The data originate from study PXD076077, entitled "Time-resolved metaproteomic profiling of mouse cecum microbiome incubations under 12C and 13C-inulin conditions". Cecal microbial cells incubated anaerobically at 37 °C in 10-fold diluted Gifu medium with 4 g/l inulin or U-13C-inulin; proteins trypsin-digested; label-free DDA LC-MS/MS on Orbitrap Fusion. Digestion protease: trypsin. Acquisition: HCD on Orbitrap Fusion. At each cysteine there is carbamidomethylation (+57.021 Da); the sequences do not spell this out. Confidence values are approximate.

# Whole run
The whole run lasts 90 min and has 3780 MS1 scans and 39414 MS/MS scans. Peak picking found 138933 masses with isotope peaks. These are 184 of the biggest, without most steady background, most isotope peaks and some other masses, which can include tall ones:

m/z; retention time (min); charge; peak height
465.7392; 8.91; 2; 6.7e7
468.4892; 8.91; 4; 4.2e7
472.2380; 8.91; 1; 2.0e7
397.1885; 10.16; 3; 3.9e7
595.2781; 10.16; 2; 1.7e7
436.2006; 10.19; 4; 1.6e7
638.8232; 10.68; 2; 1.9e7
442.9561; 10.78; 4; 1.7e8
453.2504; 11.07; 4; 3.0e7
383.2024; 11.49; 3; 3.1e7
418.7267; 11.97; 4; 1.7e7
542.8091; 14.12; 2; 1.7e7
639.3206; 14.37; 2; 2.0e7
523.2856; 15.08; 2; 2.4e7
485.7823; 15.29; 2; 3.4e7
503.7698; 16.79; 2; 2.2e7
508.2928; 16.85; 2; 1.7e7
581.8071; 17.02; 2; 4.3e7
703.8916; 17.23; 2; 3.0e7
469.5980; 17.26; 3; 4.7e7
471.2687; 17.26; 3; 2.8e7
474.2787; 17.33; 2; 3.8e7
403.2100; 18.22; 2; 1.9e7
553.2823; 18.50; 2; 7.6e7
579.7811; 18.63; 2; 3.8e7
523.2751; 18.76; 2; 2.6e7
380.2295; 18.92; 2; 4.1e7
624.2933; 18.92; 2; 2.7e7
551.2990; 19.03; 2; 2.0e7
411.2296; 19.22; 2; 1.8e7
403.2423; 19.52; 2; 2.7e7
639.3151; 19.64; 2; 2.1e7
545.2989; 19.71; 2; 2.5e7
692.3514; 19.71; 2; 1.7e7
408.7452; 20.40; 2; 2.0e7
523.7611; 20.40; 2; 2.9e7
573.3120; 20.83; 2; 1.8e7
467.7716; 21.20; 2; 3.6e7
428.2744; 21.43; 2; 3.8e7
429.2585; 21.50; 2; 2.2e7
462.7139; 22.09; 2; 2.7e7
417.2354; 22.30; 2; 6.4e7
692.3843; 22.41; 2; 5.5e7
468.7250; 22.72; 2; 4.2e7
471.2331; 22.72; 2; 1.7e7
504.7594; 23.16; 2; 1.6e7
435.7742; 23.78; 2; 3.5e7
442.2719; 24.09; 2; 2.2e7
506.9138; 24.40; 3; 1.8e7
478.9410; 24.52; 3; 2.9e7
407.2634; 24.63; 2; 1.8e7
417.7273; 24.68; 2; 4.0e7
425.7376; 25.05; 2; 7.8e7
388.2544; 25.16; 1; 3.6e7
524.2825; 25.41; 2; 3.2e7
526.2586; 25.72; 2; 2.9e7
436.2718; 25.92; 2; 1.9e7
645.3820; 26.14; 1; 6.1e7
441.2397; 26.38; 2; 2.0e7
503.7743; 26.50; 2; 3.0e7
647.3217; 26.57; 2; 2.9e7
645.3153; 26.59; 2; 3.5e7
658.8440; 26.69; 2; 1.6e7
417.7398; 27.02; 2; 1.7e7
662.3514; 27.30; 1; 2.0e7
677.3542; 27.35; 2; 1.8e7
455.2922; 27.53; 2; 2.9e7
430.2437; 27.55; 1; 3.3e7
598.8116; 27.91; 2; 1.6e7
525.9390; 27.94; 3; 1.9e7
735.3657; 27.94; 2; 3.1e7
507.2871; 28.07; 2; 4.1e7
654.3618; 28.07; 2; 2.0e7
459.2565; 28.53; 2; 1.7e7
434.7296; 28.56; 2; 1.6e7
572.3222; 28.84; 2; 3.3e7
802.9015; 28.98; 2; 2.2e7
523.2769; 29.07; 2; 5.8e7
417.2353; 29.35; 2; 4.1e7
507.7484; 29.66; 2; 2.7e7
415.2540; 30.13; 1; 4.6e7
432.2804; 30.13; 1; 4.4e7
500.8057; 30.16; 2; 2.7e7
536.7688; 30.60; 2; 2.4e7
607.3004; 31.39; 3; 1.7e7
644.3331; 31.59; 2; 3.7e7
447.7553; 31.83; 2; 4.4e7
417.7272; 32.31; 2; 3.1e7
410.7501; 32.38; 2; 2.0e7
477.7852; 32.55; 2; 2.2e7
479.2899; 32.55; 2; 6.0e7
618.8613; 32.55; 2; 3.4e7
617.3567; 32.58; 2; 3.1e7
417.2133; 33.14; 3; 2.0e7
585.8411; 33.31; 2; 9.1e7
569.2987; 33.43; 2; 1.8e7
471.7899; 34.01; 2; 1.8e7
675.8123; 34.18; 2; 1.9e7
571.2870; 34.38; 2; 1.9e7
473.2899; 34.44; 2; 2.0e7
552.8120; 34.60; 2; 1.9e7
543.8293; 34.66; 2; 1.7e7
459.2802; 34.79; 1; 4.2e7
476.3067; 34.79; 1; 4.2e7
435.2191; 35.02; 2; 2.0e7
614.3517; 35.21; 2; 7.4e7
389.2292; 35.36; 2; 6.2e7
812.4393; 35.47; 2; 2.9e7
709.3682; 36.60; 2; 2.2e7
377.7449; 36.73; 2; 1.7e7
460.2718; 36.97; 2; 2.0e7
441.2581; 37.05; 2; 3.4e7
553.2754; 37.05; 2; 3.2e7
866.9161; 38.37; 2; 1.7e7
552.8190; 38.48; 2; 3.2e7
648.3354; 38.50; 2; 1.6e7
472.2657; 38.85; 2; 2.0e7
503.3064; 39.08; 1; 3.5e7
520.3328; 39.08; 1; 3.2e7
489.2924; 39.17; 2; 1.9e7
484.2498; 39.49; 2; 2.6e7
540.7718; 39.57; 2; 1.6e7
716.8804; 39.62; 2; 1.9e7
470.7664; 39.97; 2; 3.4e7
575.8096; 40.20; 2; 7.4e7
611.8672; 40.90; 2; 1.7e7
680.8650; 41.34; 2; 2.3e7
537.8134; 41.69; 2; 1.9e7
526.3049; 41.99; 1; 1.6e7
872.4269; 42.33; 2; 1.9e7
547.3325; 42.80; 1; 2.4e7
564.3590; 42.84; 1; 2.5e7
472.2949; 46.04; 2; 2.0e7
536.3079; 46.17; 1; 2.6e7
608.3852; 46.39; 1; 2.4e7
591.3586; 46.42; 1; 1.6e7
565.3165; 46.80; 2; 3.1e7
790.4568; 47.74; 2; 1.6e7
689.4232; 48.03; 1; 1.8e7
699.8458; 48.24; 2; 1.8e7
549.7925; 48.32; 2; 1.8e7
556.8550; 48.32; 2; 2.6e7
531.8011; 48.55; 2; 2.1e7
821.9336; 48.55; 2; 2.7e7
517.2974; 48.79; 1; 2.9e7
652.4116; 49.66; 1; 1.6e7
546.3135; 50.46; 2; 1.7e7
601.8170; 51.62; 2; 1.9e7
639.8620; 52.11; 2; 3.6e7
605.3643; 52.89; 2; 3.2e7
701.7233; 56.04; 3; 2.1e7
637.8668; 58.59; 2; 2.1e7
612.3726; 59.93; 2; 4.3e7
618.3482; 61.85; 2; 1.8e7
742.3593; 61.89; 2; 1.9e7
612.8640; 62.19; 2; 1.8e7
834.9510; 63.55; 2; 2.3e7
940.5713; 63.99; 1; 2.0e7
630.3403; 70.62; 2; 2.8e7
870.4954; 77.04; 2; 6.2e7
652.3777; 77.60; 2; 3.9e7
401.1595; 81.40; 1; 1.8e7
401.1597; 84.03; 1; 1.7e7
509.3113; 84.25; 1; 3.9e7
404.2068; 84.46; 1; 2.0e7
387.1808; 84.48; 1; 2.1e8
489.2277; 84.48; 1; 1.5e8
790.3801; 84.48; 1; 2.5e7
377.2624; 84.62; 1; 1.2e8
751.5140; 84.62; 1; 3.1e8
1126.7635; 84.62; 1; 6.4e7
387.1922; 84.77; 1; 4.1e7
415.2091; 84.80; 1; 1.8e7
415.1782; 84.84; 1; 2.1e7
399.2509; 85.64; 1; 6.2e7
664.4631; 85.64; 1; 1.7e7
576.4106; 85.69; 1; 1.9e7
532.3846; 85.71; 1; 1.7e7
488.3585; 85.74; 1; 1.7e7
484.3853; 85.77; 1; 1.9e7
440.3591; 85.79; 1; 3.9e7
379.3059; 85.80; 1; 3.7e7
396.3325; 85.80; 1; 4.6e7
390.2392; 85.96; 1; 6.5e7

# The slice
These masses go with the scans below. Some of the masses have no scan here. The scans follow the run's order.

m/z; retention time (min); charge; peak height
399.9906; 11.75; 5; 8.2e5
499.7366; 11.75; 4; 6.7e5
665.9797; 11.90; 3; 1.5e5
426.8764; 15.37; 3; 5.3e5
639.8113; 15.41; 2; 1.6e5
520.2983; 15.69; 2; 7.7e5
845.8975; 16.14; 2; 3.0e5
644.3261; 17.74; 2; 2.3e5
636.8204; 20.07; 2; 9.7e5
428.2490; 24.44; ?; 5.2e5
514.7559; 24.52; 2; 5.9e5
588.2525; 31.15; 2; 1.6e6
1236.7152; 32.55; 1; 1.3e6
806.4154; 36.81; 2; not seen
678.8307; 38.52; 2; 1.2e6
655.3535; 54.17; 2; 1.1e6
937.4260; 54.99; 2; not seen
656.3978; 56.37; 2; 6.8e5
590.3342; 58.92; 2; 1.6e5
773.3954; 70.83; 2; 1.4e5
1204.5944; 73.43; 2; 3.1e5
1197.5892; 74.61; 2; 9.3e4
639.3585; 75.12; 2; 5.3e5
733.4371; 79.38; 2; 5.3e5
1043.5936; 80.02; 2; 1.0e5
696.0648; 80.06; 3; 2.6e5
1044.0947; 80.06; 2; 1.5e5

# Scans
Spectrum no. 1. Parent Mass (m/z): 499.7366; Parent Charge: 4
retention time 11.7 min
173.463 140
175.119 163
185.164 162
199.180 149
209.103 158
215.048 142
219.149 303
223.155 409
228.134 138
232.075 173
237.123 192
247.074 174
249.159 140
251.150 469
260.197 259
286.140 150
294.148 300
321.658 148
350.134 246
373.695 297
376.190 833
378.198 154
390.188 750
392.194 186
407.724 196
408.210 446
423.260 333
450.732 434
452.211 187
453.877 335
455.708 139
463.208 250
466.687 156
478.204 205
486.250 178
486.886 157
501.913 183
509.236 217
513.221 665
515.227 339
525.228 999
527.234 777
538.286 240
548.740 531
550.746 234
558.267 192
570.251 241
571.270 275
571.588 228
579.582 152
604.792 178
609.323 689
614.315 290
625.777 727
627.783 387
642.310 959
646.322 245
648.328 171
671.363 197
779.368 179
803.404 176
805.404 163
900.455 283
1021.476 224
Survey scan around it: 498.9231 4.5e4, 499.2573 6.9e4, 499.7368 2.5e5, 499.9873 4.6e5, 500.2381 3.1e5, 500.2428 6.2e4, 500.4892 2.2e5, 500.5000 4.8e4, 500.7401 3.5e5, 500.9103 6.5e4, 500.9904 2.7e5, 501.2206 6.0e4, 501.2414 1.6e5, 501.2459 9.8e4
Explained peaks:
260.197: y_2 +IK
423.260: y_3 +Y
538.286: y_4 +D
609.323: y_5 +A
373.695: y_6 2+ +H
803.404: y_7 +G
900.455: y_8 +P
450.732: y_8 2+
486.250: y_9 2+ +A
452.211: y_12 3+ +HMD
408.210: b_3 +NRH
571.270: b_4 +Y
286.140: b_4 2+
642.310: b_5 +A
321.658: b_5 2+
779.368: b_6 +H
390.188: b_6 2+
455.708: b_7 2+ +M
513.221: b_8 2+ +D
548.740: b_9 2+ +A
625.777: b_11 2+ +PG
463.208: b_12 3+ +H
486.886: b_13 3+ +A
525.228: b_14 3+ +D
579.582: b_15 3+ +Y
614.315: a_5
209.103: int. AH
247.074: int. MD
350.134: int. ADY
478.204: int. PGHAD
Putative peptide: NRHYAHMDAPGHADYIK
Estimated probability: 99%

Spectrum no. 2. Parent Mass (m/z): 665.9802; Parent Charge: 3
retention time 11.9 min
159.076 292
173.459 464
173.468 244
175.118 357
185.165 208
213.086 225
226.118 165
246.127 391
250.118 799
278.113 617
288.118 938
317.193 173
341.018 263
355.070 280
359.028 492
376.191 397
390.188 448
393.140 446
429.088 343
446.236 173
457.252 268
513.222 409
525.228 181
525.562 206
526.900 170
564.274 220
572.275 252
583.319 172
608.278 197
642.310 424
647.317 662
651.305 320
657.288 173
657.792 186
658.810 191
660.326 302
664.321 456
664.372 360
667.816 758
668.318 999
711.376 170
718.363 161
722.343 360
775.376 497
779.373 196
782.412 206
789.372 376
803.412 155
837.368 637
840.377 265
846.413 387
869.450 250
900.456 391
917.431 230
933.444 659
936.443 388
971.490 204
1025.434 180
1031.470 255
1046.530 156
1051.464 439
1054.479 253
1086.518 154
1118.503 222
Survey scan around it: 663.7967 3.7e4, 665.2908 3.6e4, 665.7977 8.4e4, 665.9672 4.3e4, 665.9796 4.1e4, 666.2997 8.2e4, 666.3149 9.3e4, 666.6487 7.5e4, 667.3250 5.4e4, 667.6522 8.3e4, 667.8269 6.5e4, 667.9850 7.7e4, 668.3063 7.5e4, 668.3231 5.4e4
Same neutral mass as scan 1, at another charge and at about the same time. Recurring here: that scan's b_5, b_6, b_6 2+, b_8 2+, y_7 and y_8.
Explained peaks:
803.412: y_7
900.456: y_8 +P
971.490: y_9 +A
1086.518: y_10 +D
642.310: b_5
779.373: b_6 +H
390.188: b_6 2+
1025.434: b_8 +MD
513.222: b_8 2+
Putative peptide: NRHYAHMDAPGHADYIK
Estimated probability: 90%

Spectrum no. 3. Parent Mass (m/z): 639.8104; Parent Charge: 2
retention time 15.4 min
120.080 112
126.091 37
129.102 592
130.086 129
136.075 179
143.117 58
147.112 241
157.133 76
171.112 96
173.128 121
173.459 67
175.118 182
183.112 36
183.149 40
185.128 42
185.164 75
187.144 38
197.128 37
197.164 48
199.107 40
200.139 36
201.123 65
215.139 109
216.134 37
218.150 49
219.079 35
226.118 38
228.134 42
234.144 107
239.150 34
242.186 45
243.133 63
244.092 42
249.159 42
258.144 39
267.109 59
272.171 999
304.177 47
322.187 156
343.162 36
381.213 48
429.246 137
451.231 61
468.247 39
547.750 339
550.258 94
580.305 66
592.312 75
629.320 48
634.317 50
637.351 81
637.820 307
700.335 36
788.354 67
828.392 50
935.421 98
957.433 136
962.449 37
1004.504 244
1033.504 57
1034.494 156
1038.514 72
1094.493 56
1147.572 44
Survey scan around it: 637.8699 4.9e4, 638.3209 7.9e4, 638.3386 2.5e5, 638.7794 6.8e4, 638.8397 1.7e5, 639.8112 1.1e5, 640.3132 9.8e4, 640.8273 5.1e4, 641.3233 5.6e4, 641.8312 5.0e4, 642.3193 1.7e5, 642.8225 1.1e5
Explained peaks:
147.112: y_1 +K
234.144: y_2 +S
381.213: y_3 +F
468.247: y_4 +S
700.335: y_6 +TM
828.392: y_7 +Q
957.433: y_8 +E
1094.493: y_9 +H
547.750: y_9 2+
185.128: b_2 +AL
322.187: b_3 +H
451.231: b_4 +E
129.102: y_1-H2O
130.086: y_1-NH3
216.134: y_2-H2O
304.177: b_3-H2O
157.133: a_2
120.080: imm. F
Putative peptide: ALHEQTMSFSK
Estimated probability: 99%
Another precursor seems to contribute: KIVFTEGNDPR (2+), giving y_1 175.118, b_2 242.186, y_2 272.171, y_7 788.354, y_8 935.421, b_9 1004.504, y_9 1034.494, y_10 1147.572

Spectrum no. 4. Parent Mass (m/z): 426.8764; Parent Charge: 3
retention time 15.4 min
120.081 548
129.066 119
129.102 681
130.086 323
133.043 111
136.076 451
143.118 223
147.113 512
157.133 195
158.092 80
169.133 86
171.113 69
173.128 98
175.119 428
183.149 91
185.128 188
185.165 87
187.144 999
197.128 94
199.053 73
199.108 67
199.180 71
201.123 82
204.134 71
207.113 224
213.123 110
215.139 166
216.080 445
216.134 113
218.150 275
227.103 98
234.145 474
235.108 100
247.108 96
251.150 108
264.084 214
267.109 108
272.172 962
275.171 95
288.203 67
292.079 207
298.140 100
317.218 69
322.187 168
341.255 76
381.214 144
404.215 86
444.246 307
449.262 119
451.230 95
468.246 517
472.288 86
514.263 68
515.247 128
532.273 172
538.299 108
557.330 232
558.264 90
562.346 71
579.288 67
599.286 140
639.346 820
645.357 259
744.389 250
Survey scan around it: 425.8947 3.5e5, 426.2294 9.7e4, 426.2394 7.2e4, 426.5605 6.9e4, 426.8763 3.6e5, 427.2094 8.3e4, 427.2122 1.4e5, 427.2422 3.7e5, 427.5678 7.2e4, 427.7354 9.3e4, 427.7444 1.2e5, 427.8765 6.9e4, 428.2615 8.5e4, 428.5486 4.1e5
The same neutral mass as scan 3, in a different charge state and at about the same time. Shared peaks include scan 3's b_2, b_3, b_4, y_1, y_2, y_3 and y_4.
Explained peaks:
147.113: y_1 +K
234.145: y_2 +S
381.214: y_3 +F
468.246: y_4 +S
599.286: y_5 +M
185.128: b_2 +AL
322.187: b_3 +H
451.230: b_4 +E
579.288: b_5 +Q
129.102: y_1-H2O
130.086: y_1-NH3
216.134: y_2-H2O
157.133: a_2
120.081: imm. F
Putative peptide: ALHEQTMSFSK
Estimated probability: 99%

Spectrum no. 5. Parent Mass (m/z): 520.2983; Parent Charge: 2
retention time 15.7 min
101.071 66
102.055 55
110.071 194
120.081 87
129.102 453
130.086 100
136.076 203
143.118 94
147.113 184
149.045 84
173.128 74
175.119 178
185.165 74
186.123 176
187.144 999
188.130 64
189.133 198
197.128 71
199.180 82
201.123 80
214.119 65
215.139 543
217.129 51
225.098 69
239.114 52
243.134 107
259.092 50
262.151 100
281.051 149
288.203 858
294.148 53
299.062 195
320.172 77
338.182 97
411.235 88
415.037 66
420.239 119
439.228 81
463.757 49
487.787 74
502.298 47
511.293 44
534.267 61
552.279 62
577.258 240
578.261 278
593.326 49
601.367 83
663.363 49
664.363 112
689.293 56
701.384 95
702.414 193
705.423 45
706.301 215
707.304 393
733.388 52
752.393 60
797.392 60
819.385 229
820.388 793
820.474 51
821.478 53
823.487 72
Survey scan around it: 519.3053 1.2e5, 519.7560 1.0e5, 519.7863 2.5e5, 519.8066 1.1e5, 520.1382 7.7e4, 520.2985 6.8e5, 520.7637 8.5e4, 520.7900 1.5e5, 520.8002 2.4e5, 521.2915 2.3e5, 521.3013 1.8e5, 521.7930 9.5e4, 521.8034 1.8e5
Explained peaks:
175.119: y_1 +R
288.203: y_2 +I
502.298: y_4 +VD
601.367: y_5 +V
702.414: y_6 +T
420.239: y_7 2+ +H
463.757: y_8 2+ +S
201.123: b_2 +LS
338.182: b_3 +H
439.228: b_4 +T
752.393: b_7 +VVD
411.235: y_7-H2O 2+
320.172: b_3-H2O
173.128: a_2
511.293: p-H2O 2+
110.071: imm. H
Putative peptide: LSHTVVDIR
Estimated probability: 99%

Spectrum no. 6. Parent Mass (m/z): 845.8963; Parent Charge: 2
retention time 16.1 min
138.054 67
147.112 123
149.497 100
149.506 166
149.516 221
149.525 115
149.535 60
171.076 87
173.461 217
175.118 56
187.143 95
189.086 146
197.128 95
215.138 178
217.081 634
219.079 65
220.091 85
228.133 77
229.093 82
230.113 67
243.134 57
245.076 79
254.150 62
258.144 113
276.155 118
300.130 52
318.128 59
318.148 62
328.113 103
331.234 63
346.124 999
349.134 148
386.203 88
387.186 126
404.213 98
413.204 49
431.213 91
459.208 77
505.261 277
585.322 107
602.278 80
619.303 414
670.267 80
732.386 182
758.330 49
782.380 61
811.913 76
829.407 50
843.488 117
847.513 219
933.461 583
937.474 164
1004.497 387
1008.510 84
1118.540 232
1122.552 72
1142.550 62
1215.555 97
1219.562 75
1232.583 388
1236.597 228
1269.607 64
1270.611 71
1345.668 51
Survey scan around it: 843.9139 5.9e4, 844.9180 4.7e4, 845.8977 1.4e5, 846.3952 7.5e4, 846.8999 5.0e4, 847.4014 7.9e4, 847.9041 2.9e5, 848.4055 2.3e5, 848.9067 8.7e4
Explained peaks:
147.112: y_1 +K
276.155: y_2 +E
404.213: y_3 +Q
505.261: y_4 +T
619.303: y_5 +N
732.386: y_6 +I
933.461: y_8 +SN
1004.497: y_9 +A
1118.540: y_10 +N
1232.583: y_11 +N
1345.668: y_12 +I
217.081: b_2 +TD
346.124: b_3 +E
459.208: b_4 +I
758.330: b_7 +NNA
258.144: y_2-H2O
386.203: y_3-H2O
387.186: y_3-NH3
602.278: y_5-NH3
829.407: y_7-NH3
1215.555: y_11-NH3
328.113: b_3-H2O
670.267: b_6-NH3
189.086: a_2
318.128: a_3
431.213: a_4
215.138: int. EI-CO
228.133: int. IN
229.093: int. NN
230.113: int. TQ
243.134: int. EI
245.076: int. DE
300.130: int. NNA
Putative peptide: TDEINNASNINTQEK
Estimated probability: 99%

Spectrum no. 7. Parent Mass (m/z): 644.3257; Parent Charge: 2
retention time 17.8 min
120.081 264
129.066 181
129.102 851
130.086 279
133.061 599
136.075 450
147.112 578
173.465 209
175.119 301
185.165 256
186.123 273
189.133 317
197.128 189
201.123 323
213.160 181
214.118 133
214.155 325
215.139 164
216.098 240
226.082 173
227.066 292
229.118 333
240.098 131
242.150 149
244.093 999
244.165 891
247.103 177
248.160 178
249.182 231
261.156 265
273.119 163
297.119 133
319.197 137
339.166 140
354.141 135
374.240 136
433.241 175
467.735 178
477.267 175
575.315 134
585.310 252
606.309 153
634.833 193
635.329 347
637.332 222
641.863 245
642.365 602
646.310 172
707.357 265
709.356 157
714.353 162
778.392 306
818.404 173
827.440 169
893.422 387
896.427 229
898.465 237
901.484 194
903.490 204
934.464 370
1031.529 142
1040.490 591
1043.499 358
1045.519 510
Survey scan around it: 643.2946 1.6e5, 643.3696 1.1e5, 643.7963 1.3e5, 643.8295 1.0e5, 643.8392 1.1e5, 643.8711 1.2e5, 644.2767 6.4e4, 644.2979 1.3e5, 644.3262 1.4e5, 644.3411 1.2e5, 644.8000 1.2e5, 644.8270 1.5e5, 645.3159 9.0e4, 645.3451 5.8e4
Explained peaks:
147.112: y_1 +K
261.156: y_2 +N
374.240: y_3 +I
1031.529: y_10
129.102: y_1-H2O
130.086: y_1-NH3
240.098: b_2-NH3
297.119: b_3-NH3
354.141: b_4-NH3
635.329: p-H2O 2+
Putative peptide: QQGGATNAWINK
Estimated probability: 90%

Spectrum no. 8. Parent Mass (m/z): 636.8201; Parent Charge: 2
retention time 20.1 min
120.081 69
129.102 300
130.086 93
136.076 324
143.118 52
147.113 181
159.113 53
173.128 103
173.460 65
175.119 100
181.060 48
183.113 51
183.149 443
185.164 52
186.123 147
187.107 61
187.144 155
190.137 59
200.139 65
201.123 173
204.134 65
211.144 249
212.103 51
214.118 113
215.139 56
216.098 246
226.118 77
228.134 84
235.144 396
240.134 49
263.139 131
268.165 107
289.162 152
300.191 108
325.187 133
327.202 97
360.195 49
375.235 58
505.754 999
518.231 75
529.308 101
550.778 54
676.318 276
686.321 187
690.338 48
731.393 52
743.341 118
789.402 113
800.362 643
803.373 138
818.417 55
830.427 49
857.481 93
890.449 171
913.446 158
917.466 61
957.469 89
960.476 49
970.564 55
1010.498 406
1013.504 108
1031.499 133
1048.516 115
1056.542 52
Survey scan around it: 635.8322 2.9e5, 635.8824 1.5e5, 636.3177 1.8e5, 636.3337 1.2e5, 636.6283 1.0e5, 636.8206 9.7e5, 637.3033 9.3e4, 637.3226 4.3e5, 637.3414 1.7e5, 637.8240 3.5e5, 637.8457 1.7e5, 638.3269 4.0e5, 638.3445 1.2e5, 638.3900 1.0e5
Explained peaks:
175.119: y_1 +R
289.162: y_3 +GG
518.231: y_6 +GGD
686.321: y_8 +PA
743.341: y_9 +G
800.362: y_10 +G
913.446: y_11 +L
1010.498: y_12 +P
505.754: y_12 2+
263.139: b_2 +YV
360.195: b_3 +P
235.144: a_2
183.149: int. PL-CO
211.144: int. PL
212.103: int. GGP
226.118: int. GPA
228.134: int. LGG
268.165: int. PLG
325.187: int. PLGG
136.076: imm. Y
Putative peptide: YVPLGGPAGGDGGR
Estimated probability: 99%

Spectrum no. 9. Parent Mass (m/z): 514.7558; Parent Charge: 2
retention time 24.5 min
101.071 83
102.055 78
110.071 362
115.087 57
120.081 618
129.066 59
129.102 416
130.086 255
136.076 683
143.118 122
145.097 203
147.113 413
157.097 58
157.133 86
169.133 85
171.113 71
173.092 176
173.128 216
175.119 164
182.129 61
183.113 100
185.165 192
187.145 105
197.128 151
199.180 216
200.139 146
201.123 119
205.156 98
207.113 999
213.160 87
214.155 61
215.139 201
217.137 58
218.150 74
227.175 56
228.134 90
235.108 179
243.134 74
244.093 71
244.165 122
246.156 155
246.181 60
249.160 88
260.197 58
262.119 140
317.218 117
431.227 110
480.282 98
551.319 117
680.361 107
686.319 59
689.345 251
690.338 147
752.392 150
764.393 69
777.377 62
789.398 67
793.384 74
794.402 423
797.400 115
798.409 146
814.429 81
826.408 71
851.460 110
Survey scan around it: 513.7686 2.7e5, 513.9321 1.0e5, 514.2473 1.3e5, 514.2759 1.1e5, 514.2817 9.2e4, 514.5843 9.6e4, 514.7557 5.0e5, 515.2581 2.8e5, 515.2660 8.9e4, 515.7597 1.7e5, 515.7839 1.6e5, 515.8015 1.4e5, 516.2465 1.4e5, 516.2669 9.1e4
Explained peaks:
147.113: y_1 +K
260.197: y_2 +I
317.218: y_3 +G
480.282: y_4 +Y
551.319: y_5 +A
680.361: y_6 +E
794.402: y_7 +N
235.108: b_2 +SF
129.102: y_1-H2O
130.086: y_1-NH3
777.377: y_7-NH3
207.113: a_2
102.055: imm. E
120.081: imm. F
136.076: imm. Y
Putative peptide: SFNEAYGIK
Estimated probability: 99%

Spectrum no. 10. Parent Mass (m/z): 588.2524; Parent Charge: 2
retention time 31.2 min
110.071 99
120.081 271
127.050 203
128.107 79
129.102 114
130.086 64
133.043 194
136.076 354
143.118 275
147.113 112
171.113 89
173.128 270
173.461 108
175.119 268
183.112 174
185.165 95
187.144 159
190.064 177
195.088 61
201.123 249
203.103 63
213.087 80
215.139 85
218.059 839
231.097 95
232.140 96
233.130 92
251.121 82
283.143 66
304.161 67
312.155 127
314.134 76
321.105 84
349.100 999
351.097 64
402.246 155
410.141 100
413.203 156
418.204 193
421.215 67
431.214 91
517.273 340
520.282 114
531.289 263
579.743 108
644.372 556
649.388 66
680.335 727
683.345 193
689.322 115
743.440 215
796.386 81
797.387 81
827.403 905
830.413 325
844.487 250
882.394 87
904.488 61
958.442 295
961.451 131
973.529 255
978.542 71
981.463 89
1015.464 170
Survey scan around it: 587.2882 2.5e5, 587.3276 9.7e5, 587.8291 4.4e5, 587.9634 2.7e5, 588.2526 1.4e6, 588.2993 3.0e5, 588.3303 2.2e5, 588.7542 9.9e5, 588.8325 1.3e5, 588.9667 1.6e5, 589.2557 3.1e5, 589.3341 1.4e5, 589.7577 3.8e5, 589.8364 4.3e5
Explained peaks:
175.119: y_1 +R
304.161: y_2 +E
418.204: y_3 +N
517.273: y_4 +V
680.335: y_5 +Y
827.403: y_6 +F
958.442: y_7 +M
1015.464: y_8 +G
218.059: b_2 +CG
349.100: b_3 +M
133.043: a_1
190.064: a_2
321.105: a_3
579.743: p-NH3 2+
120.081: imm. F
136.076: imm. Y
Putative peptide: CGMFYVNER
Estimated probability: 99%

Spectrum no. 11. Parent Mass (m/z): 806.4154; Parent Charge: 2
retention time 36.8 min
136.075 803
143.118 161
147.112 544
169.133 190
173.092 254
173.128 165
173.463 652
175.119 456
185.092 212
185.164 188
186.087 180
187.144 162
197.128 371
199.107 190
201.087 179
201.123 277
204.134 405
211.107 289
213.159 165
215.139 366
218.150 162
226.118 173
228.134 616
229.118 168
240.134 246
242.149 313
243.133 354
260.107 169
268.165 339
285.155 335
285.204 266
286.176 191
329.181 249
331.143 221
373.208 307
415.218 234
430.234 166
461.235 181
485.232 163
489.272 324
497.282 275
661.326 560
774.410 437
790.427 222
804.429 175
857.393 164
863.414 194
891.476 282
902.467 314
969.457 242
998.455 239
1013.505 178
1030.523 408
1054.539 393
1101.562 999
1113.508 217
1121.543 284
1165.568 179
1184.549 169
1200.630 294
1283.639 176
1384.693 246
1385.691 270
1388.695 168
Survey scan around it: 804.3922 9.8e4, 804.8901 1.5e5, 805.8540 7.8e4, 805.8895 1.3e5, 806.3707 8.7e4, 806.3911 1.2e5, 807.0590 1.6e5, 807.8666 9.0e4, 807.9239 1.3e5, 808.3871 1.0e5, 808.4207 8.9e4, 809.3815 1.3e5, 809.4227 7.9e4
Explained peaks:
147.112: y_1 +K
790.427: y_7
891.476: y_8 +T
1054.539: y_9 +Y
1283.639: y_11 +TQ
1384.693: y_12 +T
228.134: b_2 +VQ
329.181: b_3 +T
1165.568: y_10-NH3
211.107: b_2-NH3
136.075: imm. Y
1385.691: y_12 isotope
Putative peptide: VQTTQYTSSLENIK
Estimated probability: 99%

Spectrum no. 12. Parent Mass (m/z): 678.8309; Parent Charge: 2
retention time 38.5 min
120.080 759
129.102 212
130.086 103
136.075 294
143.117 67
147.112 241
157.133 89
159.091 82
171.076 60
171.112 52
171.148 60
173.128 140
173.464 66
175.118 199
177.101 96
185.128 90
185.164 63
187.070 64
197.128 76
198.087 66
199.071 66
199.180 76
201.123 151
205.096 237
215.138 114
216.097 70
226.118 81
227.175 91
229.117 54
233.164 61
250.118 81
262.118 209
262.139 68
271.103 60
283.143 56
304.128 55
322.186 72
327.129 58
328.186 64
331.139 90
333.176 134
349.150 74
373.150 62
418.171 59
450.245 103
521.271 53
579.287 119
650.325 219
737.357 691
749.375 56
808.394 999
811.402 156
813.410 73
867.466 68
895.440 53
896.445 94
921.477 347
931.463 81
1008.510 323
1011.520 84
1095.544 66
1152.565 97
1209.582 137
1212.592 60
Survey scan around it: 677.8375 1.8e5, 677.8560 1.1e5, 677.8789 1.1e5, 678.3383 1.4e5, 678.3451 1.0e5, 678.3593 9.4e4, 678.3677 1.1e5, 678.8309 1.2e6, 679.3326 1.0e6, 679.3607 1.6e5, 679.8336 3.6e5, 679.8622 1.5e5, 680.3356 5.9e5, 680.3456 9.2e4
Explained peaks:
175.118: y_1 +R
322.186: y_2 +F
450.245: y_3 +Q
579.287: y_4 +E
650.325: y_5 +A
737.357: y_6 +S
808.394: y_7 +A
921.477: y_8 +L
1008.510: y_9 +S
1095.544: y_10 +S
1152.565: y_11 +G
1209.582: y_12 +G
205.096: b_2 +FG
262.118: b_3 +G
349.150: b_4 +S
331.139: b_4-H2O
418.171: b_5-H2O
177.101: a_2
157.133: int. LA-CO
173.128: int. SL-CO
185.128: int. LA
201.123: int. SL
120.080: imm. F
Putative peptide: FGGSSLASAEQFR
Estimated probability: 99%

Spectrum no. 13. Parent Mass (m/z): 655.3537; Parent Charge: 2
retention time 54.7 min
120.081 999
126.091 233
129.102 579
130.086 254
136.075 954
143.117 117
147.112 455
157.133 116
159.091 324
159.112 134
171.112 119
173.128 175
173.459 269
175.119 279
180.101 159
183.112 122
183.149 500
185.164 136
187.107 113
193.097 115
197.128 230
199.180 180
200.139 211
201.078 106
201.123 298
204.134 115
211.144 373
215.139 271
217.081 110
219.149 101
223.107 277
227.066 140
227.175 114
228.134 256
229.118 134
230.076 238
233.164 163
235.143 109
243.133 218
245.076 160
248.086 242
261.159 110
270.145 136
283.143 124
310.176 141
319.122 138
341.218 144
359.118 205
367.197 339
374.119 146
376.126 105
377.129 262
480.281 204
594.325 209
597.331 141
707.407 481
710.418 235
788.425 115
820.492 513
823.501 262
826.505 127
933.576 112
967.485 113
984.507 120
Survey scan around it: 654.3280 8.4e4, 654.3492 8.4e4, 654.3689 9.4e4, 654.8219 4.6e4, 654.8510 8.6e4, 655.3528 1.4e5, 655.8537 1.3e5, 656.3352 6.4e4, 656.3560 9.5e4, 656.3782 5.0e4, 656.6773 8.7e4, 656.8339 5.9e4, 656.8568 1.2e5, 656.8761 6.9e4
Explained peaks:
147.112: y_1 +K
310.176: y_2 +Y
367.197: y_3 +G
480.281: y_4 +I
594.325: y_5 +N
707.407: y_6 +L
820.492: y_7 +I
933.576: y_8 +I
245.076: b_2 +ED
374.119: b_3 +E
129.102: y_1-H2O
130.086: y_1-NH3
227.066: b_2-H2O
217.081: a_2
341.218: int. ILN
136.075: imm. Y
Putative peptide: EDEIILNIGYK at M+3
Estimated probability: 99%

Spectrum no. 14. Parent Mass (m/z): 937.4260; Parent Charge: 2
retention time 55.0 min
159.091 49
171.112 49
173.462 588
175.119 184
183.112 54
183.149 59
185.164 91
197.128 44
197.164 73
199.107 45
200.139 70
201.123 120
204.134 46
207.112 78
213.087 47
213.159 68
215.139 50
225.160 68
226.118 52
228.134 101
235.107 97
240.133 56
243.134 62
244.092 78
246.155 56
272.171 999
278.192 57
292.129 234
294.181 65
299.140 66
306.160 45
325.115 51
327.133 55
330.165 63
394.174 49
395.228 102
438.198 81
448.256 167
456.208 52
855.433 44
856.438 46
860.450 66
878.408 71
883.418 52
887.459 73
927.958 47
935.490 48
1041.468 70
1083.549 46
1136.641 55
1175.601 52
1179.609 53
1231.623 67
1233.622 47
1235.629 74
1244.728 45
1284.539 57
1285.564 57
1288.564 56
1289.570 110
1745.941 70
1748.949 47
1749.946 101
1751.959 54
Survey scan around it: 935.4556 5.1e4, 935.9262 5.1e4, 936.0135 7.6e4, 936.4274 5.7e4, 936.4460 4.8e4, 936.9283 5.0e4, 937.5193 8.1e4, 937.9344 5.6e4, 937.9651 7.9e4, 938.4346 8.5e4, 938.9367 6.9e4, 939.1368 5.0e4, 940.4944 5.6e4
Explained peaks:
175.119: y_1 +R
272.171: y_2 +P
878.408: y_7
1041.468: y_8 +Y
1284.539: y_10 +NE
240.133: b_3-H2O
456.208: b_5-H2O
330.165: int. ISE
Putative peptide: GSISEINEYFTENDPR at M+3
Estimated probability: 70%
Next best: GSISEIN(+0.98)EYFTENDPR at M+2, probability 5%

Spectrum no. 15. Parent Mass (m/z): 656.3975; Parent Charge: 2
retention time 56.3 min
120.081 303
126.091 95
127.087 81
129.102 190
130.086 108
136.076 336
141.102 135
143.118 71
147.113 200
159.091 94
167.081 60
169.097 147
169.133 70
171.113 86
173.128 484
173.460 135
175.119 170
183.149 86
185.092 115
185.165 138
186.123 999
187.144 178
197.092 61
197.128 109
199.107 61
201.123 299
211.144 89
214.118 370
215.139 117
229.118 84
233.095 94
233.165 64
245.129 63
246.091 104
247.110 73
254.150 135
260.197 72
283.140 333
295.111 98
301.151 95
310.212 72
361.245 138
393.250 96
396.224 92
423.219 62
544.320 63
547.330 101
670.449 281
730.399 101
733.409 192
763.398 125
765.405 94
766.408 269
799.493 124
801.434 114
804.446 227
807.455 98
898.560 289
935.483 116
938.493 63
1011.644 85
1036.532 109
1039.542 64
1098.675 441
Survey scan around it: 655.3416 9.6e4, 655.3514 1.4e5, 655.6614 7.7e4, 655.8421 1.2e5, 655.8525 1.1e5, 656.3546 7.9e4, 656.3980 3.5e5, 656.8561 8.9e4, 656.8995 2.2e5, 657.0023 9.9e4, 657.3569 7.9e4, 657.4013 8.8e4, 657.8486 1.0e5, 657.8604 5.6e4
Explained peaks:
147.113: y_1 +K
260.197: y_2 +I
361.245: y_3 +T
670.449: y_6 +PLV
799.493: y_7 +E
898.560: y_8 +V
1011.644: y_9 +I
1098.675: y_10 +S
214.118: b_2 +NV
301.151: b_3 +S
129.102: y_1-H2O
130.086: y_1-NH3
197.092: b_2-NH3
283.140: b_3-H2O
396.224: b_4-H2O
186.123: a_2
310.212: int. PLV
Putative peptide: NVSIVEPLVTIK
Estimated probability: 99%

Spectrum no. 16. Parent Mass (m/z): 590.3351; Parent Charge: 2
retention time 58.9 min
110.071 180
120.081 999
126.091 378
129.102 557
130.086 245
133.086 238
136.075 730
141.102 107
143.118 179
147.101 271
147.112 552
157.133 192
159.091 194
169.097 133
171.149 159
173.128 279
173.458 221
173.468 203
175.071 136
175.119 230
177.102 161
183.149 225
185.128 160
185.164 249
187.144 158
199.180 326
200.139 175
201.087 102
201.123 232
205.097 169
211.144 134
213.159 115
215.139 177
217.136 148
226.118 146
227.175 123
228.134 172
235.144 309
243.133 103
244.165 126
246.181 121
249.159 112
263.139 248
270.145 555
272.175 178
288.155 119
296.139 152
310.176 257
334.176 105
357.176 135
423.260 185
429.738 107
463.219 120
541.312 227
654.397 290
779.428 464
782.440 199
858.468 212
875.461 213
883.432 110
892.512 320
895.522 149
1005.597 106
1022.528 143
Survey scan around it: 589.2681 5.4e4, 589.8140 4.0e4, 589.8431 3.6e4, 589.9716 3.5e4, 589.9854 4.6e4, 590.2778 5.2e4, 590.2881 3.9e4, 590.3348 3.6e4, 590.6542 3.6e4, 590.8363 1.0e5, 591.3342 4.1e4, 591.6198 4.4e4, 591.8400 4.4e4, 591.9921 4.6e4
Explained peaks:
147.112: y_1 +K
310.176: y_2 +Y
423.260: y_3 +L
779.428: y_6 +NEI
892.512: y_7 +I
1005.597: y_8 +L
175.071: b_2 +SS
288.155: b_3 +L
129.102: y_1-H2O
130.086: y_1-NH3
270.145: b_3-H2O
357.176: int. INE
136.075: imm. Y
Putative peptide: SSLINEILYK
Estimated probability: 99%

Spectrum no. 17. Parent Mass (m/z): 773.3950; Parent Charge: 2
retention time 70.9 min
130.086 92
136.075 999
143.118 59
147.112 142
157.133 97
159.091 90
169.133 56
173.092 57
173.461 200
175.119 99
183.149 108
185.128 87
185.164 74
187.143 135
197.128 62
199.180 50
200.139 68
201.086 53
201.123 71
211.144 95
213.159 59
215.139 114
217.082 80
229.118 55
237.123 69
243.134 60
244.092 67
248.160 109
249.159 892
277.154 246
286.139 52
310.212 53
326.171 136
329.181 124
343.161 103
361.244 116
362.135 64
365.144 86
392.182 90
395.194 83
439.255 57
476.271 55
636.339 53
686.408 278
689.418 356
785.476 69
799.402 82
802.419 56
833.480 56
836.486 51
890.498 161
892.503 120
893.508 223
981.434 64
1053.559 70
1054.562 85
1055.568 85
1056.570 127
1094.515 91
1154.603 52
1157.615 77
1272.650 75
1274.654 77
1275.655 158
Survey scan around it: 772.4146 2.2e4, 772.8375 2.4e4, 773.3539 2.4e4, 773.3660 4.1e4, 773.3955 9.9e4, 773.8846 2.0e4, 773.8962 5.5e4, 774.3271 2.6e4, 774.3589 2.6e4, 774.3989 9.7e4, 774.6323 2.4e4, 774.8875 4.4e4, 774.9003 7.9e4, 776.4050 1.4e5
Explained peaks:
147.112: y_1 +K
248.160: y_2 +T
361.244: y_3 +L
476.271: y_4 +D
686.408: y_6 +PL
833.480: y_7 +F
890.498: y_8 +G
1053.559: y_9 +Y
1154.603: y_10 +T
277.154: b_2 +LY
392.182: b_3 +D
130.086: y_1-NH3
249.159: a_2
183.149: int. PL-CO
187.143: int. LT-CO
197.128: int. LT-H2O
201.123: int. LD-CO
211.144: int. PL
215.139: int. LT
217.082: int. DT
229.118: int. LD
326.171: int. PLD
439.255: int. PLDL
136.075: imm. Y
1054.562: y_9 isotope
1055.568: y_9 2nd isotope
Putative peptide: LYDTYGFPLDLTK
Estimated probability: 75%
Next best: LYDTYGFPIDLTK, probability 25%

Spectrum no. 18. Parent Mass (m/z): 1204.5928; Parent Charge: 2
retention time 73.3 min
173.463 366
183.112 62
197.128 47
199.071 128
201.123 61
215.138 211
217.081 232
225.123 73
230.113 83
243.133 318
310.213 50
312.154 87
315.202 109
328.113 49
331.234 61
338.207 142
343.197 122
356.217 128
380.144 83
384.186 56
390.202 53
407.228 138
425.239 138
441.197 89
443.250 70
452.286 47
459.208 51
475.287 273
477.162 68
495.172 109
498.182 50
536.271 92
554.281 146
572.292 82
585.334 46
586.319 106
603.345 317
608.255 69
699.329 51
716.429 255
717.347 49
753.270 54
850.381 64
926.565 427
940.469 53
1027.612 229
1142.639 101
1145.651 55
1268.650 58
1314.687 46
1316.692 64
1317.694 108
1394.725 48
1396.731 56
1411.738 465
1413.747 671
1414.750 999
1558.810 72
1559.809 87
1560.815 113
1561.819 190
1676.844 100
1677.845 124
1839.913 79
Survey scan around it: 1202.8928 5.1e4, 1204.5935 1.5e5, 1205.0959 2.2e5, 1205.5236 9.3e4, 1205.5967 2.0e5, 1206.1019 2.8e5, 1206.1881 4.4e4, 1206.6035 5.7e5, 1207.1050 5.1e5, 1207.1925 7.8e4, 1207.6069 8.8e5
Explained peaks: nothing assigned
Putative peptide: no reliable match

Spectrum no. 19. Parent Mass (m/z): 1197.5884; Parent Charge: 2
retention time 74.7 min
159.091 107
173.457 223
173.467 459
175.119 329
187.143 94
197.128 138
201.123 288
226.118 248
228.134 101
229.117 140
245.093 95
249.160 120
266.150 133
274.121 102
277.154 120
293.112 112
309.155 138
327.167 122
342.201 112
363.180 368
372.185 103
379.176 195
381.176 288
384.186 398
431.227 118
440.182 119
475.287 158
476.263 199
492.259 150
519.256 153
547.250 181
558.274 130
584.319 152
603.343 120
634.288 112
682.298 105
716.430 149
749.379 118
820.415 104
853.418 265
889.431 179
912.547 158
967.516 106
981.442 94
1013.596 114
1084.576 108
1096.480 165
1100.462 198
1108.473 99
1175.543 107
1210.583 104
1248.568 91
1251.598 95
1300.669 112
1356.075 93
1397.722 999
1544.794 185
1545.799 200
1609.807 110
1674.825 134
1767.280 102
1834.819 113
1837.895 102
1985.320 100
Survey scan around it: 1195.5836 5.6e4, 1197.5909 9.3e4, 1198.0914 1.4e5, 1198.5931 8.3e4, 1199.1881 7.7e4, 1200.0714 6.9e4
Explained peaks:
475.287: y_5
603.343: y_6 +Q
716.430: y_7 +I
912.547: y_9 +PV
1013.596: y_10 +T
1300.669: y_13 +GDD
1397.722: y_14 +P
1544.794: y_15 +F
229.117: b_2 +DL
342.201: b_3 +L
558.274: b_5 +SE
201.123: a_2
440.182: int. YEF
1545.799: y_15 isotope
Putative peptide: DLLSEYEFPGDDTPVIQGSALK
Estimated probability: 99%

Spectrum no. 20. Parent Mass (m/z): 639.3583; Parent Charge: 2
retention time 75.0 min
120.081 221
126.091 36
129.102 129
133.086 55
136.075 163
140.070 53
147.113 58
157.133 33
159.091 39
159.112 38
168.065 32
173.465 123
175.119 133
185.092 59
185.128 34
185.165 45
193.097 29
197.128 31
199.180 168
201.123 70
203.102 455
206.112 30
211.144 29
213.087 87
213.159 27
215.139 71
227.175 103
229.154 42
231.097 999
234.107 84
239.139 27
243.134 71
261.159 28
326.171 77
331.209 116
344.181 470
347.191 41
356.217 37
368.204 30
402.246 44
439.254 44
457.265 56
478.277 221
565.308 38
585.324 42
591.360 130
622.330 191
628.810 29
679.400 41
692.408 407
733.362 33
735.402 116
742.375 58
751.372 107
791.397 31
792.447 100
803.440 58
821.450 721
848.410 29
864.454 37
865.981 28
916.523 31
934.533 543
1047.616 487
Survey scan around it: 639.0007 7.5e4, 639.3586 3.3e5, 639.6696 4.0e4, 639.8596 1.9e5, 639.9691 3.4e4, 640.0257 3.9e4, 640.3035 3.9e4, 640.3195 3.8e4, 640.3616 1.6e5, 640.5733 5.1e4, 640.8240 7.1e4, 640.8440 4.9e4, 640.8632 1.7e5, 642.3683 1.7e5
Explained peaks:
175.119: y_1 +R
331.209: y_3 +GV
478.277: y_4 +F
591.360: y_5 +I
692.408: y_6 +T
821.450: y_7 +E
934.533: y_8 +L
1047.616: y_9 +L
231.097: b_2 +TE
344.181: b_3 +L
457.265: b_4 +L
803.440: y_7-H2O
916.523: y_8-H2O
213.087: b_2-H2O
326.171: b_3-H2O
439.254: b_4-H2O
203.102: a_2
197.128: int. TI-H2O
199.180: int. LL-CO
215.139: int. TI
227.175: int. LL
243.134: int. EL
261.159: int. IF
356.217: int. ELL
120.081: imm. F
Putative peptide: TELLETIFGVR
Estimated probability: 99%

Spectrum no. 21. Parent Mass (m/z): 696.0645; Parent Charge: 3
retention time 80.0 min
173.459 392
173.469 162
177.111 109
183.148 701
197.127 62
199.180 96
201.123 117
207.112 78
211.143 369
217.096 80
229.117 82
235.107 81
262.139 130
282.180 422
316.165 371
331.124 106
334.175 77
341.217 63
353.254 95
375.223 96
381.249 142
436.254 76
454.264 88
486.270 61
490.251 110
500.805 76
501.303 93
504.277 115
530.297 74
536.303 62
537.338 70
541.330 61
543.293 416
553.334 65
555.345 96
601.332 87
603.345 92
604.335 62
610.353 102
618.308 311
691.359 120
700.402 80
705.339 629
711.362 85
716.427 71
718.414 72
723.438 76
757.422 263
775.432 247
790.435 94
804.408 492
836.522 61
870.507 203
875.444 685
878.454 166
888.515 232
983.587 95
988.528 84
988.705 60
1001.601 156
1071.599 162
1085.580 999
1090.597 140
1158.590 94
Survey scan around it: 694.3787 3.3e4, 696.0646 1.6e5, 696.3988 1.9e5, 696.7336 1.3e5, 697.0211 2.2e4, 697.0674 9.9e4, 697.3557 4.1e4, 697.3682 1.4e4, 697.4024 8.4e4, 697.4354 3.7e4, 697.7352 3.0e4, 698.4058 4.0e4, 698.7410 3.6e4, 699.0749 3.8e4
Explained peaks:
262.139: y_2 +DK
375.223: y_3 +I
490.251: y_4 +D
618.308: y_6 +GA
705.339: y_7 +S
804.408: y_8 +V
875.444: y_9 +A
988.528: y_10 +I
1085.580: y_11 +P
543.293: y_11 2+
235.107: b_2 +FS
334.175: b_3 +V
718.414: b_7
775.432: b_8 +G
888.515: b_9 +L
1001.601: b_10 +L
217.096: b_2-H2O
316.165: b_3-H2O
530.297: b_5-H2O
601.332: b_6-H2O
700.402: b_7-H2O
757.422: b_8-H2O
870.507: b_9-H2O
983.587: b_10-H2O
207.112: a_2
183.148: int. LP-CO
201.123: int. DI-CO
211.143: int. LP
229.117: int. DI
282.180: int. PIA
331.124: int. SGAD
341.217: int. AVGL
381.249: int. GLLP
Putative peptide: FSVLTAVGLLPIAVSGADIDK
Estimated probability: 99%

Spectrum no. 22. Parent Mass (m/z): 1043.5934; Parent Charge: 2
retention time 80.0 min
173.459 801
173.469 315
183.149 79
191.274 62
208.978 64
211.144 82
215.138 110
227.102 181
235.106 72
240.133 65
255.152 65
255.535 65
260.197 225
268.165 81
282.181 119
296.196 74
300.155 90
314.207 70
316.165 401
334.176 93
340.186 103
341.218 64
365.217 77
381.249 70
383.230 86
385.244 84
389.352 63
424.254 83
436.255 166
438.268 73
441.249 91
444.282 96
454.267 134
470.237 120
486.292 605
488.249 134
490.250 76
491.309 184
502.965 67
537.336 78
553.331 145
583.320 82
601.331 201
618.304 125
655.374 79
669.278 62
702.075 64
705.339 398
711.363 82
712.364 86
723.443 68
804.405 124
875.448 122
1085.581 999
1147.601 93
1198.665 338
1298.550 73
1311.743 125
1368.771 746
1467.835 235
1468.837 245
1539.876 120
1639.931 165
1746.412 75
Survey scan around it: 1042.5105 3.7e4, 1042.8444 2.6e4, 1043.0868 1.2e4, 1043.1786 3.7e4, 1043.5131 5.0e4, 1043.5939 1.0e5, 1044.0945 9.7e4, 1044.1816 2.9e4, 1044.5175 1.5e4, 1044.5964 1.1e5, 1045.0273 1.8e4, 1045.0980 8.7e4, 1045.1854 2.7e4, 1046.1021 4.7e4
Same neutral mass as scan 21, at another charge and at about the same time. Recurring here: scan 21's b_2, b_3, y_4, y_6, y_7, y_8, y_9 and y_11.
Explained peaks:
490.250: y_4
618.304: y_6 +GA
705.339: y_7 +S
804.405: y_8 +V
875.448: y_9 +A
1085.581: y_11 +PI
1198.665: y_12 +L
1311.743: y_13 +L
1368.771: y_14 +G
1467.835: y_15 +V
1639.931: y_17 +TA
235.106: b_2 +FS
334.176: b_3 +V
316.165: b_3-H2O
601.331: b_6-H2O
183.149: int. LP-CO
211.144: int. LP
215.138: int. LT
282.181: int. PIA
296.196: int. VLT-H2O
300.155: int. ADI
314.207: int. VLT
341.218: int. AVGL
381.249: int. GLLP
385.244: int. VLTA
1468.837: y_15 isotope
Putative peptide: FSVLTAVGLLPIAVSGADIDK
Estimated probability: 98%

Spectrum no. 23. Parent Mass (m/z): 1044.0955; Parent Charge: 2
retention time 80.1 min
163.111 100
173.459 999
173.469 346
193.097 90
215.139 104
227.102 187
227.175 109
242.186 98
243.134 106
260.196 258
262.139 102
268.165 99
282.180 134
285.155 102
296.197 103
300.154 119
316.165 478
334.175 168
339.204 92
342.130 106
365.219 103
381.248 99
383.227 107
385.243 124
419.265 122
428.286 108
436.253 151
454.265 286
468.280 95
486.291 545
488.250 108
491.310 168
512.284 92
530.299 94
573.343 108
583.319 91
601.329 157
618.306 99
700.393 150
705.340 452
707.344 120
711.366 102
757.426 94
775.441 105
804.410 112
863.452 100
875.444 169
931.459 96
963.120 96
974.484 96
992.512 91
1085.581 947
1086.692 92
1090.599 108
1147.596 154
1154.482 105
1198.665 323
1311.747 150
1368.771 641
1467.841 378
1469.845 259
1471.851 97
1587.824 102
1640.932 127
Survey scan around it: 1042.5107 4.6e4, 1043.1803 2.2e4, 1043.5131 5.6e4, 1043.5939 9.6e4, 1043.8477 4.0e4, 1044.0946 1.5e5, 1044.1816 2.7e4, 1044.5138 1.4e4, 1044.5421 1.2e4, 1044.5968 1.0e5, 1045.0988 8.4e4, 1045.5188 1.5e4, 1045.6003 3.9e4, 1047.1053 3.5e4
Explained peaks:
262.139: y_2 +DK
618.306: y_6
705.340: y_7 +S
804.410: y_8 +V
875.444: y_9 +A
1085.581: y_11 +PI
1198.665: y_12 +L
1311.747: y_13 +L
1368.771: y_14 +G
1467.841: y_15 +V
334.175: b_3 +FSV
316.165: b_3-H2O
530.299: b_5-H2O
601.329: b_6-H2O
757.426: b_8-H2O
282.180: int. PIA
300.154: int. ADI
381.248: int. GLLP
385.243: int. VLTA
468.280: int. PIAVS
Putative peptide: FSVLTAVGLLPIAVSGADIDK at M+1
Estimated probability: 99%

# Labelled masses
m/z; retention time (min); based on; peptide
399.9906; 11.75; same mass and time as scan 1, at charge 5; NRHYAHMDAPGHADYIK
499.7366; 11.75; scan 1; NRHYAHMDAPGHADYIK
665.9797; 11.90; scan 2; NRHYAHMDAPGHADYIK
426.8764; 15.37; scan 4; ALHEQTMSFSK
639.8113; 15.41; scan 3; ALHEQTMSFSK
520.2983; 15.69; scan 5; LSHTVVDIR
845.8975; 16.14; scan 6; TDEINNASNINTQEK
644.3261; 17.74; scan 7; QQGGATNAWINK
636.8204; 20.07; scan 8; YVPLGGPAGGDGGR
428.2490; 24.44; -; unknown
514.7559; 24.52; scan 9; SFNEAYGIK
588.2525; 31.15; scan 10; CGMFYVNER
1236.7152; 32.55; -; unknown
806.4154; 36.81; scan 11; VQTTQYTSSLENIK
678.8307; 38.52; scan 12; FGGSSLASAEQFR
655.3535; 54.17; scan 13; EDEIILNIGYK at M+3
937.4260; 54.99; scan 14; GSISEINEYFTENDPR at M+3 (uncertain)
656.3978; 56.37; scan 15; NVSIVEPLVTIK
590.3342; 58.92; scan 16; SSLINEILYK
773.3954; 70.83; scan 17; LYDTYGFPLDLTK (I or L uncertain)
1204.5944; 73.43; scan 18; unknown
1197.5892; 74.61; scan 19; DLLSEYEFPGDDTPVIQGSALK
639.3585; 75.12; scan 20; TELLETIFGVR
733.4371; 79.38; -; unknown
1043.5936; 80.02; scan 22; FSVLTAVGLLPIAVSGADIDK
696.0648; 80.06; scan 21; FSVLTAVGLLPIAVSGADIDK
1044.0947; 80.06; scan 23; FSVLTAVGLLPIAVSGADIDK at M+1